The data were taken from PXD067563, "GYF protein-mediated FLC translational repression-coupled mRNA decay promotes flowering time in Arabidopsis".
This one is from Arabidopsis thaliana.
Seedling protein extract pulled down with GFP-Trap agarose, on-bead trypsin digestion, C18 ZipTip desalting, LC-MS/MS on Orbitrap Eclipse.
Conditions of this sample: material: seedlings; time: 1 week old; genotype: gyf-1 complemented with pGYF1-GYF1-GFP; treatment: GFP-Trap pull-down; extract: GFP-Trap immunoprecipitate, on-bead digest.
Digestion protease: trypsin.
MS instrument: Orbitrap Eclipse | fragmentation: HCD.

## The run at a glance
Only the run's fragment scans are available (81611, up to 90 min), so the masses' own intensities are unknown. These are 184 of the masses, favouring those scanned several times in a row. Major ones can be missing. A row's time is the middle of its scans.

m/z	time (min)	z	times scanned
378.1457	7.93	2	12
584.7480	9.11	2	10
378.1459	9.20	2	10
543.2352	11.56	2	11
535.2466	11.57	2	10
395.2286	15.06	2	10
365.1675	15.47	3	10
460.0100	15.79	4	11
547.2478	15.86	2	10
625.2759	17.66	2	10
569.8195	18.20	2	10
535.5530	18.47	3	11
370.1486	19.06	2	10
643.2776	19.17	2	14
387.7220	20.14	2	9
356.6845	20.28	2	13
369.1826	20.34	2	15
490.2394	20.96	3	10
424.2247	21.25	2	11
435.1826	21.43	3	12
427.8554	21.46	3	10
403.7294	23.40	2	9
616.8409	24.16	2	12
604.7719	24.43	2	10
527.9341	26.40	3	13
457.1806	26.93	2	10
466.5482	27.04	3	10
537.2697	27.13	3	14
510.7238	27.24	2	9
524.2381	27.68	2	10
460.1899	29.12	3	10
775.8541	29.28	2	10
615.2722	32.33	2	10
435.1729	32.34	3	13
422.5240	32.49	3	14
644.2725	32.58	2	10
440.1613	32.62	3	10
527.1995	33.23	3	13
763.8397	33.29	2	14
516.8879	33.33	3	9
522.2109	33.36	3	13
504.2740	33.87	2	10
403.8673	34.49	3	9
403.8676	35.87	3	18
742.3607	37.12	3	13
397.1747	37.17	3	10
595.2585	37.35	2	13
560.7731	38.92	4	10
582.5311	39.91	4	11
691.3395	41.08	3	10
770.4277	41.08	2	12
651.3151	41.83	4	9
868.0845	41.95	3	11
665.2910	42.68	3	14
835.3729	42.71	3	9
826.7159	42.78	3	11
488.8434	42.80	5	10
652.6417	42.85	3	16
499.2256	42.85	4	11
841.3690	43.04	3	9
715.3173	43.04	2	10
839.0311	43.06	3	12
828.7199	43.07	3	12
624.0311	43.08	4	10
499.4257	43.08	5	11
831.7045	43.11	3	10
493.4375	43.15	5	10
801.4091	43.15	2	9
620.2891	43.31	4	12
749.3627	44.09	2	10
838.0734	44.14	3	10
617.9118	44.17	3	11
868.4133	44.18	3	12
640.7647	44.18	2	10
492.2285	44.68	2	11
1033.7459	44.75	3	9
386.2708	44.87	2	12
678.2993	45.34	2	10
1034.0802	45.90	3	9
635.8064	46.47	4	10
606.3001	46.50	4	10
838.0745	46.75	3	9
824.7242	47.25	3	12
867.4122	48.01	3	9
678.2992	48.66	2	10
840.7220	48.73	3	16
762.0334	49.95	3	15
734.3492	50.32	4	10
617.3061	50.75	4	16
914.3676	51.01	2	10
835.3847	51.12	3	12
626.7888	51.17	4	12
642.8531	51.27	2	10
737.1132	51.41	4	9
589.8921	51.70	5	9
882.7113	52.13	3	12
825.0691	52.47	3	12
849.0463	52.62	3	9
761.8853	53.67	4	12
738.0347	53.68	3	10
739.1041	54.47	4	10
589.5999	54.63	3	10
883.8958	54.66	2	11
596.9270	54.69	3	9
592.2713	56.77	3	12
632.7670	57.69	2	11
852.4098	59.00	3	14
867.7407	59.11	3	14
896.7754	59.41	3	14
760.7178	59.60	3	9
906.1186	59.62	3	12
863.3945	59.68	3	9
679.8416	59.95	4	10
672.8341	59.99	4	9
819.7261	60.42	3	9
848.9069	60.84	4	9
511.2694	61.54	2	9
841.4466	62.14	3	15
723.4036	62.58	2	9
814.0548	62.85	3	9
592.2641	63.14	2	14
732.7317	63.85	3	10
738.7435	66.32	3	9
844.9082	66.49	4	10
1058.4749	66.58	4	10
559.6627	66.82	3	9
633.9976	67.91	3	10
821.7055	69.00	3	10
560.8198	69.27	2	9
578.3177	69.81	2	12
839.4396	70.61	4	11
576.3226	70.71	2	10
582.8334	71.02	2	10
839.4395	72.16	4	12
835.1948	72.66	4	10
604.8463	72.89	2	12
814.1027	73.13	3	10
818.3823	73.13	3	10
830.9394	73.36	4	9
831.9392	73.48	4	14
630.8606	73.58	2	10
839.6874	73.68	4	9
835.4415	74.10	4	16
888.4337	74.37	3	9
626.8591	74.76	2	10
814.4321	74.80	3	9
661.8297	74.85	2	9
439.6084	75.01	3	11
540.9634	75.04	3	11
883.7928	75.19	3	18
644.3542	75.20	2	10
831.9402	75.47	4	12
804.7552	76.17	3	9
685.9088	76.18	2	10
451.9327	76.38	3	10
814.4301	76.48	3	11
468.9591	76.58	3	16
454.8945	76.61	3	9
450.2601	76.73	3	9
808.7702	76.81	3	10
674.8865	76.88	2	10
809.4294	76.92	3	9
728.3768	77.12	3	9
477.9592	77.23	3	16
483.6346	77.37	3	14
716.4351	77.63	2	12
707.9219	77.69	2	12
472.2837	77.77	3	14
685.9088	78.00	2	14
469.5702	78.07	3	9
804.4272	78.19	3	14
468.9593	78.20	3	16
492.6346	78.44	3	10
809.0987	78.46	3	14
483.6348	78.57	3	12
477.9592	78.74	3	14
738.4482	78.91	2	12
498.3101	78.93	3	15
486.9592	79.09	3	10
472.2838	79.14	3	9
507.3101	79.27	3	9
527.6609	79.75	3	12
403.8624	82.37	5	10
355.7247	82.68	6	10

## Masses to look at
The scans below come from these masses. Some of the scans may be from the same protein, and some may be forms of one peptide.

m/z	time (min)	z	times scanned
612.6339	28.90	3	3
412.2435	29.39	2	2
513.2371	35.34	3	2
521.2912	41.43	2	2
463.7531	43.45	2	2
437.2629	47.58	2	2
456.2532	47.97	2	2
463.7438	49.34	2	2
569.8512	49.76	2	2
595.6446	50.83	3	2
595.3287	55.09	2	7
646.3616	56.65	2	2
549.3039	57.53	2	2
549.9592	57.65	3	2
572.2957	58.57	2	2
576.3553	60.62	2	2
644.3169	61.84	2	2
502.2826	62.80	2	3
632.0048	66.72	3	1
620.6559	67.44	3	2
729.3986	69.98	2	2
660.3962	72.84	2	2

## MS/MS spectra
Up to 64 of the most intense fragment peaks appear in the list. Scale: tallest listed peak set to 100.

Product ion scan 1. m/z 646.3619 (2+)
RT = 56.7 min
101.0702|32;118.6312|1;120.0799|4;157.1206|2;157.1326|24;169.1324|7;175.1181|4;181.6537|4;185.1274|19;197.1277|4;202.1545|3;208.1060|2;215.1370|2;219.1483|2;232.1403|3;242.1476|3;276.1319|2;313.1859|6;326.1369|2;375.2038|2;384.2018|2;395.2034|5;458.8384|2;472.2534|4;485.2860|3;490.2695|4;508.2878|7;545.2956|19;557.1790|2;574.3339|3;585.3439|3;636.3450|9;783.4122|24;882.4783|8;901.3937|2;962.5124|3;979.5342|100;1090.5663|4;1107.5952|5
Annotated peaks: imm. Q 101.07, imm. F 120.08, a2 157.13, PV-CO internal 169.13, y1 175.12, b2 185.13, PV internal 197.13, y2 232.14, LQ internal 242.15, FQ internal 276.13, b3 313.19, VFQ internal 375.20, y3 395.20, QPVF internal 472.25, y8++ 490.27, y4 508.29, y5 636.35, y6 783.41, y7 882.48, y8-NH3 962.51, y8 979.53, y9-NH3 1090.57, y9 1107.60
Possible sequences:
- ALQPVFQIYGR (secure)
Protein: Putative 4-hydroxy-4-methyl-2-oxoglutarate aldolase 1 (At3g02770, Q9M8R9)

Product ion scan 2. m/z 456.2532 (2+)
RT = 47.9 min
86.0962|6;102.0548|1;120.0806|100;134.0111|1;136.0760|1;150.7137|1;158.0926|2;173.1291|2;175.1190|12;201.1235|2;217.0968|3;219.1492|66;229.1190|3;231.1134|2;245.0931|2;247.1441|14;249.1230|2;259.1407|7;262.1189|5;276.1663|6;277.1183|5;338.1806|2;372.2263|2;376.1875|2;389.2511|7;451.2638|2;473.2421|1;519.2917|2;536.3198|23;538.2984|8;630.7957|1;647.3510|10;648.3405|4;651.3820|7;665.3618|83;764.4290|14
Annotated peaks: imm. L/I 86.10, imm. E 102.05, imm. F 120.08, y1-NH3 158.09, y1 175.12, VE-CO internal 201.12, a2 219.15, VE internal 229.12, b2 247.14, EF-CO internal 249.12, y2-NH3 259.14, y2 276.17, EF internal 277.12, y3-NH3 372.23, b3 376.19, y3 389.25, y4-NH3 519.29, y4 536.32, y5-H2O 647.35, y5-NH3 648.34, y5 665.36, y6 764.43
Possible sequences:
- FVEFLTR (secure)
Protein: Importin subunit alpha-2 (IMPA2, F4JL11)

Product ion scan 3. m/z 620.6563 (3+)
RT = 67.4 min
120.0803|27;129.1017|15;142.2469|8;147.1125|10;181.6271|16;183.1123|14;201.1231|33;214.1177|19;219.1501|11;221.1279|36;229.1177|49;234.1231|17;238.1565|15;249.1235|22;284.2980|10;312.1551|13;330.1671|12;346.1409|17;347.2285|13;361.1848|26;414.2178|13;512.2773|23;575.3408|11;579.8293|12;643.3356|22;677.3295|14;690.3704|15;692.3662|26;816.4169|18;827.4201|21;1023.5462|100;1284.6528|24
Annotated peaks: imm. F 120.08, y1-H2O 129.10, y1 147.11, a2 201.12, VN internal 214.12, TF-CO internal 221.13, b2 229.12, TF internal 249.12, b3-H2O 312.16, b3 330.17, y3 347.23, FVN internal 361.18, y7++ 414.22, y9++ 512.28, y5 575.34, PVHDLD internal 677.33, y6 690.37, y12++ 692.37, y14++ 816.42, y7 827.42, y9 1023.55, y11 1284.65
Possible sequences:
- IDTFVNFPVHDLDLSK (secure)
Protein: Ubiquitin carboxyl-terminal hydrolase 10 (UBP10, Q9ZSB5) (or a close relative)

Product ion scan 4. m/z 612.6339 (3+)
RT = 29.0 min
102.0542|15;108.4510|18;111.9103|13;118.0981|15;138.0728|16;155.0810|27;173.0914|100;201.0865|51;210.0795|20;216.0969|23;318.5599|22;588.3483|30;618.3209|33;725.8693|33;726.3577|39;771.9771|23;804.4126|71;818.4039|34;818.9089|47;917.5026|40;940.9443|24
Annotated peaks: imm. E 102.05, a2 173.09, b2 201.09, NT internal 216.10, y5 588.35, y11++ 618.32, y13++ 725.87, y7 804.41, y15++ 818.40, y15++ isotope 818.91, y8 917.50
Possible sequences:
- AEGQNTGNFLTDRPSTK (uncertain)
- AEGQNTGNFITDRPSTK (uncertain)
Protein: Protein SPIRAL1 (SPR1, Q9SJW3) (or a close relative)

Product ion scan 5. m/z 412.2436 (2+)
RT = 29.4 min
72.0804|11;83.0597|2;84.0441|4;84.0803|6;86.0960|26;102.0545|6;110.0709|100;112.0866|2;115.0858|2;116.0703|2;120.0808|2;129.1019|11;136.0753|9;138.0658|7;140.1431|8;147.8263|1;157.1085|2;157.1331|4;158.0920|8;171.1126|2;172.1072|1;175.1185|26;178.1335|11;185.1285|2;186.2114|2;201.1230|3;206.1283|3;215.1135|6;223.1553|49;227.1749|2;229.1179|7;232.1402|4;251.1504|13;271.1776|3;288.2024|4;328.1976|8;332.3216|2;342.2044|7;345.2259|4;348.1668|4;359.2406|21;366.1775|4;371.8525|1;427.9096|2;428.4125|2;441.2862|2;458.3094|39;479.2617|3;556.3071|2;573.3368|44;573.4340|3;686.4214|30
Annotated peaks: imm. L/I 86.10, imm. H 110.07, imm. R-NH3 112.09, y1-H2O 157.11, y1-NH3 158.09, LG internal 171.11, y1 175.12, ID-CO internal 201.12, y2-NH3 215.11, a2 223.16, IL internal 227.17, ID internal 229.12, y2 232.14, b2 251.15, y3-NH3 328.20, IDI internal 342.20, y3 345.23, b3-H2O 348.17, b3 366.18, y4-NH3 441.29, y4 458.31, b4 479.26, y5-NH3 556.31, y5 573.34, y6 686.42
Possible sequences:
- HIDILGR (probable)
- HLDLIGR (outside chance)
Protein: Adenylylsulfatase HINT1 (HINT1, Q8GUN2) (or a close relative)

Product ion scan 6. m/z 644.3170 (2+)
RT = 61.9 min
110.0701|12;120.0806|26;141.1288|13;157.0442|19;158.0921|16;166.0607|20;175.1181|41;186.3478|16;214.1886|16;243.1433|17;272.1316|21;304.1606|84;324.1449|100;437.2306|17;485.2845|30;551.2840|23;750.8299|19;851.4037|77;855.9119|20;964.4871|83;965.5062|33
Annotated peaks: imm. H 110.07, imm. F 120.08, y1-NH3 158.09, y1 175.12, y2 304.16, b2 324.14, b3 437.23, y6 851.40, y7 964.49
Possible sequences:
- WHIFWVDER (secure)
Protein: Probable 6-phosphogluconolactonase 2 (PGL2, Q8LG70) (or a close relative)

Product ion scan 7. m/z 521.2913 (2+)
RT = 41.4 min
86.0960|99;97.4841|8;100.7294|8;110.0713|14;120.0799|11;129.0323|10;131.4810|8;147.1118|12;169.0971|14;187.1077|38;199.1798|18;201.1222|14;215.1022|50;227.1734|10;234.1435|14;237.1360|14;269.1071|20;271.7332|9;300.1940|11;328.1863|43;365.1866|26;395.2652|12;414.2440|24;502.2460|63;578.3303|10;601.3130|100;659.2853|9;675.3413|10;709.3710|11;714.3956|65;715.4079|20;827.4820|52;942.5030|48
Annotated peaks: no ion series assigned
Possible sequences: none found

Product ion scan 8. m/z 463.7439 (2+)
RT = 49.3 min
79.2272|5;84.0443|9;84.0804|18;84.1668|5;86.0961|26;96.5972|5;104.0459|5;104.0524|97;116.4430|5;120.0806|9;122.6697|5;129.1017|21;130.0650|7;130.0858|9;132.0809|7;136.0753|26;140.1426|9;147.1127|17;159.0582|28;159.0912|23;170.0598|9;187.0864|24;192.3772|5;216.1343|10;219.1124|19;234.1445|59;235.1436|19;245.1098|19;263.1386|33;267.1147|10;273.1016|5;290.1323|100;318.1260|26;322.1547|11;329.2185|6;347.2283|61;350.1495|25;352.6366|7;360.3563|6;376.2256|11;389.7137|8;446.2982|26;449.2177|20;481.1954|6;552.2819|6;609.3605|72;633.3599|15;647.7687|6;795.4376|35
Annotated peaks: imm. K-NH3 84.08, imm. L/I 86.10, imm. M 104.05, y1-H2O 129.10, y1-NH3 130.09, imm. Y 136.08, y1 147.11, imm. W 159.09, y2-H2O 216.13, y2 234.14, YV-CO internal 235.14, YV internal 263.14, a2 290.13, b2 318.13, WY-CO internal 322.15, y3-H2O 329.22, y3 347.23, WY internal 350.15, YVL internal 376.23, y6-NH3++ 389.71, y4 446.30, WYV internal 449.22, y5 609.36, y6 795.44
Possible sequences:
- MWYVLSK (secure)
Protein: At5g19440 (At5g19440, Q29Q34)

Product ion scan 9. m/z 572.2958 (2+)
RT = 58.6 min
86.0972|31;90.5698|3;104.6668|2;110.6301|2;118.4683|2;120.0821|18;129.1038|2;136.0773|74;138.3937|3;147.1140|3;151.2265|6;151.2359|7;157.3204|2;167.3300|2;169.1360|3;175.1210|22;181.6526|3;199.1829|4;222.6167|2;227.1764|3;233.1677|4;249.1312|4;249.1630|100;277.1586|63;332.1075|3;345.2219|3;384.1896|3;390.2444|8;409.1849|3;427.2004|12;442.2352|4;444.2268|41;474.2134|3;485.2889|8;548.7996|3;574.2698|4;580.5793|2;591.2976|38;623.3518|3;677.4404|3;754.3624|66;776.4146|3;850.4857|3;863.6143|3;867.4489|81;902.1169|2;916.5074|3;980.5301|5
Annotated peaks: imm. L/I 86.10, imm. F 120.08, imm. Y 136.08, y1 175.12, LL-CO internal 199.18, y4++ 222.62, LL internal 227.18, a2 249.16, b2 277.16, b3 390.24, y4-NH3 427.20, y4 444.23, y5-NH3 574.27, y5 591.30, y6 754.36, y7 867.45, y8 980.53
Possible sequences:
- YLLYFPGDR (secure)
Protein: hypothetical protein (AT9943_LOCUS3133, A0A7G2E0N8)

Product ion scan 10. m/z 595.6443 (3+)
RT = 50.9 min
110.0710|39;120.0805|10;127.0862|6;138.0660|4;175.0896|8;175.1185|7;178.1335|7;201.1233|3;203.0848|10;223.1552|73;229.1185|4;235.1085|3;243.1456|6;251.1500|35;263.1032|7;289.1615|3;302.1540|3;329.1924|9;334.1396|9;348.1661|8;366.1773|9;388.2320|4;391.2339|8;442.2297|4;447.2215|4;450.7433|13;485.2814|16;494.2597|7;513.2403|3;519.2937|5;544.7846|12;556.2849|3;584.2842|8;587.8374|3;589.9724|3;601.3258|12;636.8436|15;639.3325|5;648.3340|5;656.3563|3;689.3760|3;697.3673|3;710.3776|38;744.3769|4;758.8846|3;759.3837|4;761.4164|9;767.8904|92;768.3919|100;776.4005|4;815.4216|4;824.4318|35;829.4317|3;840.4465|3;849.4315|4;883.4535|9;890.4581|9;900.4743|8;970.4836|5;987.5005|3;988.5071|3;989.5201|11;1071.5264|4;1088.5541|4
Annotated peaks: imm. H 110.07, imm. F 120.08, y1 175.12, ID-CO internal 201.12, a2 223.16, ID internal 229.12, DF-CO internal 235.11, b2 251.15, DF internal 263.10, y3 329.19, DFA internal 334.14, b3-H2O 348.17, b3 366.18, y9-NH3++ 442.23, IDFA internal 447.22, y9++ 450.74, y10++ 494.26, b4 513.24, y11++ 544.78, b10-H2O++ 556.28, b5 584.28, p-NH3+++ 589.97, y12++ 601.33, y13++ 636.84, y7-NH3 639.33, y7 656.36, b6 697.37, y14++ 710.38, y15-H2O++ 758.88, y15-NH3++ 759.38, y15++ 767.89, b15-H2O++ 768.39, y16-H2O++ 815.42, y16++ 824.43, y9-NH3 883.45, y9 900.47, y10-NH3 970.48, y10 987.50, y10 isotope 988.51, y11-NH3 1071.53, y11 1088.55
Possible sequences:
- HIDFALTSPFGGGRPGR (secure)
Protein: Small ribosomal subunit protein uS4z (RPS9B, Q9LXG1)

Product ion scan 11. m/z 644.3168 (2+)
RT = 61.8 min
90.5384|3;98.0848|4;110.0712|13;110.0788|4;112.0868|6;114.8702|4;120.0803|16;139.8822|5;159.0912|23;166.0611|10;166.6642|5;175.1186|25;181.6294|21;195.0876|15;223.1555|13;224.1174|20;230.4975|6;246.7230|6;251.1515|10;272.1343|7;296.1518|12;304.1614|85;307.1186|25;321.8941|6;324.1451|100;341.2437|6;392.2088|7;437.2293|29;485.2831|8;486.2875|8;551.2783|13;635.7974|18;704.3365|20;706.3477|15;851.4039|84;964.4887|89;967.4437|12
The same precursor as scan 6 and at about the same time. Recurring here: that scan's b2, b3, y1, y2, y6 and y7.
Annotated peaks: imm. H 110.07, imm. R-NH3 112.09, imm. F 120.08, imm. W 159.09, y1 175.12, HI-CO internal 223.16, HI internal 251.15, a2 296.15, y2 304.16, b2 324.15, b3 437.23, y8++ 551.28, p-NH3++ 635.80, y5 704.34, y6 851.40, y7 964.49
Possible sequences:
- WHIFWVDER (secure)
Protein: Probable 6-phosphogluconolactonase 2 (PGL2, Q8LG70) (or a close relative)

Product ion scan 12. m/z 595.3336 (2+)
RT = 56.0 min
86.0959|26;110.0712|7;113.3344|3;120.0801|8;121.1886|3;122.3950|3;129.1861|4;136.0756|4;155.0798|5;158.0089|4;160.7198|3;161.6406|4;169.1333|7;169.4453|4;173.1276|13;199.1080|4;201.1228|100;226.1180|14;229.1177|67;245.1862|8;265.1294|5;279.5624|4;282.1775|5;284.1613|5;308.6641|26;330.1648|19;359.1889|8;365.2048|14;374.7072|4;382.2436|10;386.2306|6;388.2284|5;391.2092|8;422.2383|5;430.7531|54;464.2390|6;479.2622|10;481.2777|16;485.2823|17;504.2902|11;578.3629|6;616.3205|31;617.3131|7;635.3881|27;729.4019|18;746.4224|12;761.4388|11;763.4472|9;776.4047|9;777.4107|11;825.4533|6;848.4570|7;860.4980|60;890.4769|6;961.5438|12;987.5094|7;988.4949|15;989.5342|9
Annotated peaks: imm. L/I 86.10, imm. H 110.07, GP internal 155.08, TP internal 199.11, a2 201.12, PQ internal 226.12, b2 229.12, y2 245.19, b3 330.16, y3 382.24, GPVH internal 391.21, y8-NH3++ 422.24, y8++ 430.75, b9-H2O++ 464.24, PQGPV internal 479.26, y9++ 481.28, y5 578.36, PQGPVH internal 616.32, y6 635.39, y7-NH3 746.42, y7 763.45, y8 860.50, y9 961.54
Possible sequences:
- DITPQGPVHIL (secure)
Protein: Adenylylsulfatase HINT1 (HINT1, Q8GUN2)

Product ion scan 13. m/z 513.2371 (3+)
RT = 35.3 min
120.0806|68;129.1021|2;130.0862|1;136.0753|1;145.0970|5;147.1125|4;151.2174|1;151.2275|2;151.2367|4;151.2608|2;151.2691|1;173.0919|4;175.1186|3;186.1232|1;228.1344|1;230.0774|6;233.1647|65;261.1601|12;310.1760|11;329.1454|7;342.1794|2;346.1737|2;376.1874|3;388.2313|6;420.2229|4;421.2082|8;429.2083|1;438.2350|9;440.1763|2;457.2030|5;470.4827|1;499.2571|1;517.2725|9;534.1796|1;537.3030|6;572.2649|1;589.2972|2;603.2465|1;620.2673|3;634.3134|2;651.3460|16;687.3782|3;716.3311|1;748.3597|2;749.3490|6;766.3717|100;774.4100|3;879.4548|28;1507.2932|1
Annotated peaks: no ion series assigned
Possible sequences: no peptide assigned
Some peaks fit a peptide that may have been co-isolated: FLDNVQYK (2+), giving y1 147.11, b2 261.16, y2 310.18, b3 376.19, y3 438.24, y4 537.30, b5 589.30, y5 651.35, y6 766.37, y7 879.45

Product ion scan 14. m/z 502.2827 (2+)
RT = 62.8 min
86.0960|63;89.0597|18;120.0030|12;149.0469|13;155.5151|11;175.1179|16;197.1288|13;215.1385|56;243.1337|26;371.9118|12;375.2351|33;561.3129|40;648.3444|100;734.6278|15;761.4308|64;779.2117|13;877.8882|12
Annotated peaks: imm. L/I 86.10, y1 175.12, a2 215.14, b2 243.13, y3 375.24, y4 561.31, y5 648.34, y6 761.43
Possible sequences:
- ELLSWLSR (secure)
Protein: GroES-like zinc-binding alcohol dehydrogenase family protein (T5P19_110, Q9LXZ4)

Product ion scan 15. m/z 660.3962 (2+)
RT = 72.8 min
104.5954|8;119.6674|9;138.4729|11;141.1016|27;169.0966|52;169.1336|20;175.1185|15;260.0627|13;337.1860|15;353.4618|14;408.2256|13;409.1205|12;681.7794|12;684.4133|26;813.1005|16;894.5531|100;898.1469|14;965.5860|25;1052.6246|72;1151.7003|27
Annotated peaks: a2 141.10, b2 169.10, y1 175.12, b4-H2O 337.19, b5-H2O 408.23, y5 684.41, y7 894.55, y8 965.59, y9 1052.62, y10 1151.70
Possible sequences:
- APVSAPLPLLWR (secure)
Protein: Uncharacterized protein (Q9LHM0)

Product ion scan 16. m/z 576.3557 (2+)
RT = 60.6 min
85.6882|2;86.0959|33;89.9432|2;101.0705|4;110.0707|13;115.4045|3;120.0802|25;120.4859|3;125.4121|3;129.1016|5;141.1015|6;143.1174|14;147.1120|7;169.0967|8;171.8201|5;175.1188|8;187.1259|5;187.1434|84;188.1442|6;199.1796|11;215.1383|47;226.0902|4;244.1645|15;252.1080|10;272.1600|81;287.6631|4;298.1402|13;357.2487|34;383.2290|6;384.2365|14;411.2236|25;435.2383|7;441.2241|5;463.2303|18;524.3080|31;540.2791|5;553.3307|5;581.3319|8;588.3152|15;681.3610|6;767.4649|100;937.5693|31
Annotated peaks: imm. L/I 86.10, y1-H2O 129.10, PA-CO internal 141.10, y1 147.11, PA internal 169.10, a2 187.14, a2 isotope 188.14, b2 215.14, y2 244.16, b3 272.16, PAE internal 298.14, y3 357.25, y7++ 384.24, IPAE internal 411.22, PAEIL internal 524.31, b6 553.33, y7 767.46, y9 937.57
Possible sequences:
- TLGIPAEILPK (secure)
Protein: Glycerol kinase (GLPK, Q9M8L4)

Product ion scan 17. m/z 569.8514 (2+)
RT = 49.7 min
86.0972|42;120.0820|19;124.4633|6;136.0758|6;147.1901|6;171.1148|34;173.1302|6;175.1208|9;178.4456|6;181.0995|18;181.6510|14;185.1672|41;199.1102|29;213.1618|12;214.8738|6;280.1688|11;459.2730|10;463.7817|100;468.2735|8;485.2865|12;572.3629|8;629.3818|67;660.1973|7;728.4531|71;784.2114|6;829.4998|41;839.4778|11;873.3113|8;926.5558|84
Annotated peaks: imm. L/I 86.10, GL internal 171.11, y1 175.12, PT-H2O internal 181.10, a2 185.17, PT internal 199.11, b2 213.16, y4 459.27, y9++ 463.78, y5 572.36, y6 629.38, y7 728.45, y8 829.50, y9 926.56
Possible sequences:
- IVPTVGLNIGR (secure)
Protein: GTP-binding protein-like (Q8LE31)

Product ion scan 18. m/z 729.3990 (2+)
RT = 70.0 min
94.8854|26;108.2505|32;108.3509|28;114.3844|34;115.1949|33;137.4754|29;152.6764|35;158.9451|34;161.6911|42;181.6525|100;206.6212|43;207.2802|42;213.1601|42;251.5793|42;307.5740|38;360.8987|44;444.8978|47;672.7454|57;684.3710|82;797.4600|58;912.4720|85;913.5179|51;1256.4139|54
Annotated peaks: b2 213.16, y7 684.37, y8 797.46, y9 912.47
Possible sequences:
- IVFWDLGGQPGLR (probable)
Protein: GTP-binding protein-like (Q8LE31)

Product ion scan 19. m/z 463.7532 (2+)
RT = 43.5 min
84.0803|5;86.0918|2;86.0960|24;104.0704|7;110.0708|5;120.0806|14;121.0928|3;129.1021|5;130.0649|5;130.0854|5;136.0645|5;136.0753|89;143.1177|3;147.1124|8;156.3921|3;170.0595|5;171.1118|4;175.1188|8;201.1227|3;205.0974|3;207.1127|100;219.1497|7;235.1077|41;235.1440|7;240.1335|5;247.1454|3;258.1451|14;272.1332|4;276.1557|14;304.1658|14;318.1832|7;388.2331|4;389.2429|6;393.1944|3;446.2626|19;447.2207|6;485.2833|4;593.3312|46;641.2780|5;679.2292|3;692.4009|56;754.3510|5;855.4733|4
Annotated peaks: imm. K-NH3 84.08, imm. L/I 86.10, imm. F 120.08, y1-H2O 129.10, y1-NH3 130.09, imm. Y 136.08, GL-CO internal 143.12, y1 147.11, GL internal 171.11, FG internal 205.10, a2 207.11, VF-CO internal 219.15, b2 235.11, VF internal 247.15, y2-H2O 258.15, y2 276.16, VFG internal 304.17, FGL internal 318.18, y3 389.24, y4 446.26, y5 593.33, y6 692.40, y7 855.47
Possible sequences:
- AYVFGLEK (secure)
Protein: Histone deacetylase 14, chloroplastic (HDA14, Q941D6)

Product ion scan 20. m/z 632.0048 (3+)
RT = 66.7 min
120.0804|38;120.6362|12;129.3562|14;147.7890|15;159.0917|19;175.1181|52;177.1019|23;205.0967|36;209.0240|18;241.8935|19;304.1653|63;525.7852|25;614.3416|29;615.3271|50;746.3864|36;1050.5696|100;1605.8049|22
Annotated peaks: imm. F 120.08, imm. W 159.09, y1 175.12, a2 177.10, b2 205.10, b3 304.17, y9++ 525.79, y13++ 746.39, y9 1050.57
Possible sequences:
- GFVVPSWAPQAEILSHR (probable)
Protein: UDP-glycosyltransferase 72E2 (UGT72E2, Q9LVR1)

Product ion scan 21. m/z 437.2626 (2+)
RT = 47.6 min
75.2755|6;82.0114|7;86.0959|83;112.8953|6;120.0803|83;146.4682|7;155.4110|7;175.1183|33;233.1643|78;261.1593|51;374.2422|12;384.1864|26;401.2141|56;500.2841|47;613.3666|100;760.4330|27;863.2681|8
Annotated peaks: imm. L/I 86.10, imm. F 120.08, y1 175.12, a2 233.16, b2 261.16, b3 374.24, y3-NH3 384.19, y3 401.21, y4 500.28, y5 613.37, y6 760.43
Possible sequences:
- LFLVPER (secure)
Protein: GroES-like zinc-binding alcohol dehydrogenase family protein (T5P19_110, Q9LXZ4)

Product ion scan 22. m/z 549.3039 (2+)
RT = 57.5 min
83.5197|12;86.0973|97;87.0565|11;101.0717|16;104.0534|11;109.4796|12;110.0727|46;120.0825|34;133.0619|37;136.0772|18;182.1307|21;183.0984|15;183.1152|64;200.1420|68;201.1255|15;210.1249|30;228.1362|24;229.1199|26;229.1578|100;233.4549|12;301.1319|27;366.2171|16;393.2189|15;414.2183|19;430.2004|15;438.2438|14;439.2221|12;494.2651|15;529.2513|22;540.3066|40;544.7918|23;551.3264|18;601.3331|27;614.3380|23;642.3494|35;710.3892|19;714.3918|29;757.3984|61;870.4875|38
Annotated peaks: imm. L/I 86.10, a1 101.07, imm. H 110.07, imm. Y 136.08, a2 200.14, ID-CO internal 201.13, b2-H2O 210.12, b2 228.14, ID internal 229.12, y2 229.16, YH internal 301.13, y3 366.22, LYH internal 414.22, b4-H2O 438.24, b4-NH3 439.22, p-H2O++ 540.31, b5-H2O 551.33, b6-H2O 714.39, y6 757.40, y7 870.49
Possible sequences:
- QVIDLYHPL (secure)
Protein: Cysteine--tRNA ligase, chloroplastic/mitochondrial (SYCO, F4IPY2)

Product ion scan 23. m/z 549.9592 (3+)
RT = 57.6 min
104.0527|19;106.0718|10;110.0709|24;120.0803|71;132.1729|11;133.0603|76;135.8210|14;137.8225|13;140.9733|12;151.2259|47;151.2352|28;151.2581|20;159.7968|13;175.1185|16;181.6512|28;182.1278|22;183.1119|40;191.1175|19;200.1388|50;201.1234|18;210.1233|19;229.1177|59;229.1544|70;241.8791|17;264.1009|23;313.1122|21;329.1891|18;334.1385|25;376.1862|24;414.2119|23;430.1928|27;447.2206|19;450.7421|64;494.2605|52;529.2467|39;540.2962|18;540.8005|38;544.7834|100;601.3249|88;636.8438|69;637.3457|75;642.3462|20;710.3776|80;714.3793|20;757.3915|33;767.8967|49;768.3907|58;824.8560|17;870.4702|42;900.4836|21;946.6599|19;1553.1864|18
Compared with scan 10, the neutral mass is about 137.06 Da lighter. The peaks in common include that scan's y9, y9++, y10++, y11++, y12++, y13++, y14++ and y15++. Moved by the same mass: scan 10's b3 to 229.12 (b2 here), b4 to 376.19 (b3 here), b5 to 447.22 (b4 here).
Annotated peaks: imm. F 120.08, y1 175.12, a2 201.12, b2 229.12, y3 329.19, DFA internal 334.14, b3 376.19, b4 447.22, y9++ 450.74, y10++ 494.26, y11++ 544.78, y12++ 601.32, y13++ 636.84, y13++ isotope 637.35, y14++ 710.38, y15++ 767.90, y9 900.48
Possible sequences:
- IDFALTSPFGGGRPGR (secure)
Protein: Small ribosomal subunit protein uS4z (RPS9B, Q9LXG1)

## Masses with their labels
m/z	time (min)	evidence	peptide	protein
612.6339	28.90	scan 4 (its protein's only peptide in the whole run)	AEGQNTGNFLTDRPSTK (I or L uncertain)	SPR1 (or a close relative) (rests on one peptide)
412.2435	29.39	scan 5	HIDILGR	HINT1 (or a close relative)
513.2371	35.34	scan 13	not assigned	-
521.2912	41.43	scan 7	not assigned	-
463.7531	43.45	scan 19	AYVFGLEK	HDA14
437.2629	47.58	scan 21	LFLVPER	GroES-like zinc-binding alcohol dehydrogenase family protein (Q9LXZ4)
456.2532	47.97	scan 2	FVEFLTR	IMPA2
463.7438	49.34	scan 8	MWYVLSK	At5g19440 (Q29Q34)
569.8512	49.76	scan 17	IVPTVGLNIGR	GTP-binding protein-like (Q8LE31)
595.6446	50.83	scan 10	HIDFALTSPFGGGRPGR	RPS9B
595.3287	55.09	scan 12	DITPQGPVHIL	HINT1
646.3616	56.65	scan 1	ALQPVFQIYGR	At3g02770
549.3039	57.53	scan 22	QVIDLYHPL	SYCO
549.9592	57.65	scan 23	IDFALTSPFGGGRPGR	RPS9B
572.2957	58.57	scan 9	YLLYFPGDR	hypothetical protein (A0A7G2E0N8)
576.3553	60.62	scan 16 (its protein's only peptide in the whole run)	TLGIPAEILPK	GLPK (rests on one peptide)
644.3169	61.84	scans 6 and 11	WHIFWVDER	PGL2 (or a close relative)
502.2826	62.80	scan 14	ELLSWLSR	GroES-like zinc-binding alcohol dehydrogenase family protein (Q9LXZ4)
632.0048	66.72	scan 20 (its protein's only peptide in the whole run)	GFVVPSWAPQAEILSHR	UGT72E2 (rests on one peptide)
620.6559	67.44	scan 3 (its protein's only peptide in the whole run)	IDTFVNFPVHDLDLSK	UBP10 (or a close relative) (rests on one peptide)
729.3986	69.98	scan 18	IVFWDLGGQPGLR	GTP-binding protein-like (Q8LE31)
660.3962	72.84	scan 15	APVSAPLPLLWR	Uncharacterized protein (Q9LHM0)

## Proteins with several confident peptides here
- Scans 5 and 12: 2 peptides of Adenylylsulfatase HINT1 (HINT1, Q8GUN2). These scans cover residues 62-72 and 91-97 of its 147 residues. 1 of the peptides could also come from a close relative.
- Scans 10 and 23: 2 peptides of Small ribosomal subunit protein uS4z (RPS9B, Q9LXG1). These scans cover residues 157-173 of its 198 residues.
- Scans 14 and 21: 2 peptides of GroES-like zinc-binding alcohol dehydrogenase family protein (T5P19_110, Q9LXZ4). These scans cover residues 116-122 and 295-302 of its 348 residues.
- Scans 17 and 18: 2 peptides of GTP-binding protein-like (Q8LE31). These scans cover residues 52-62 and 70-82 of its 205 residues.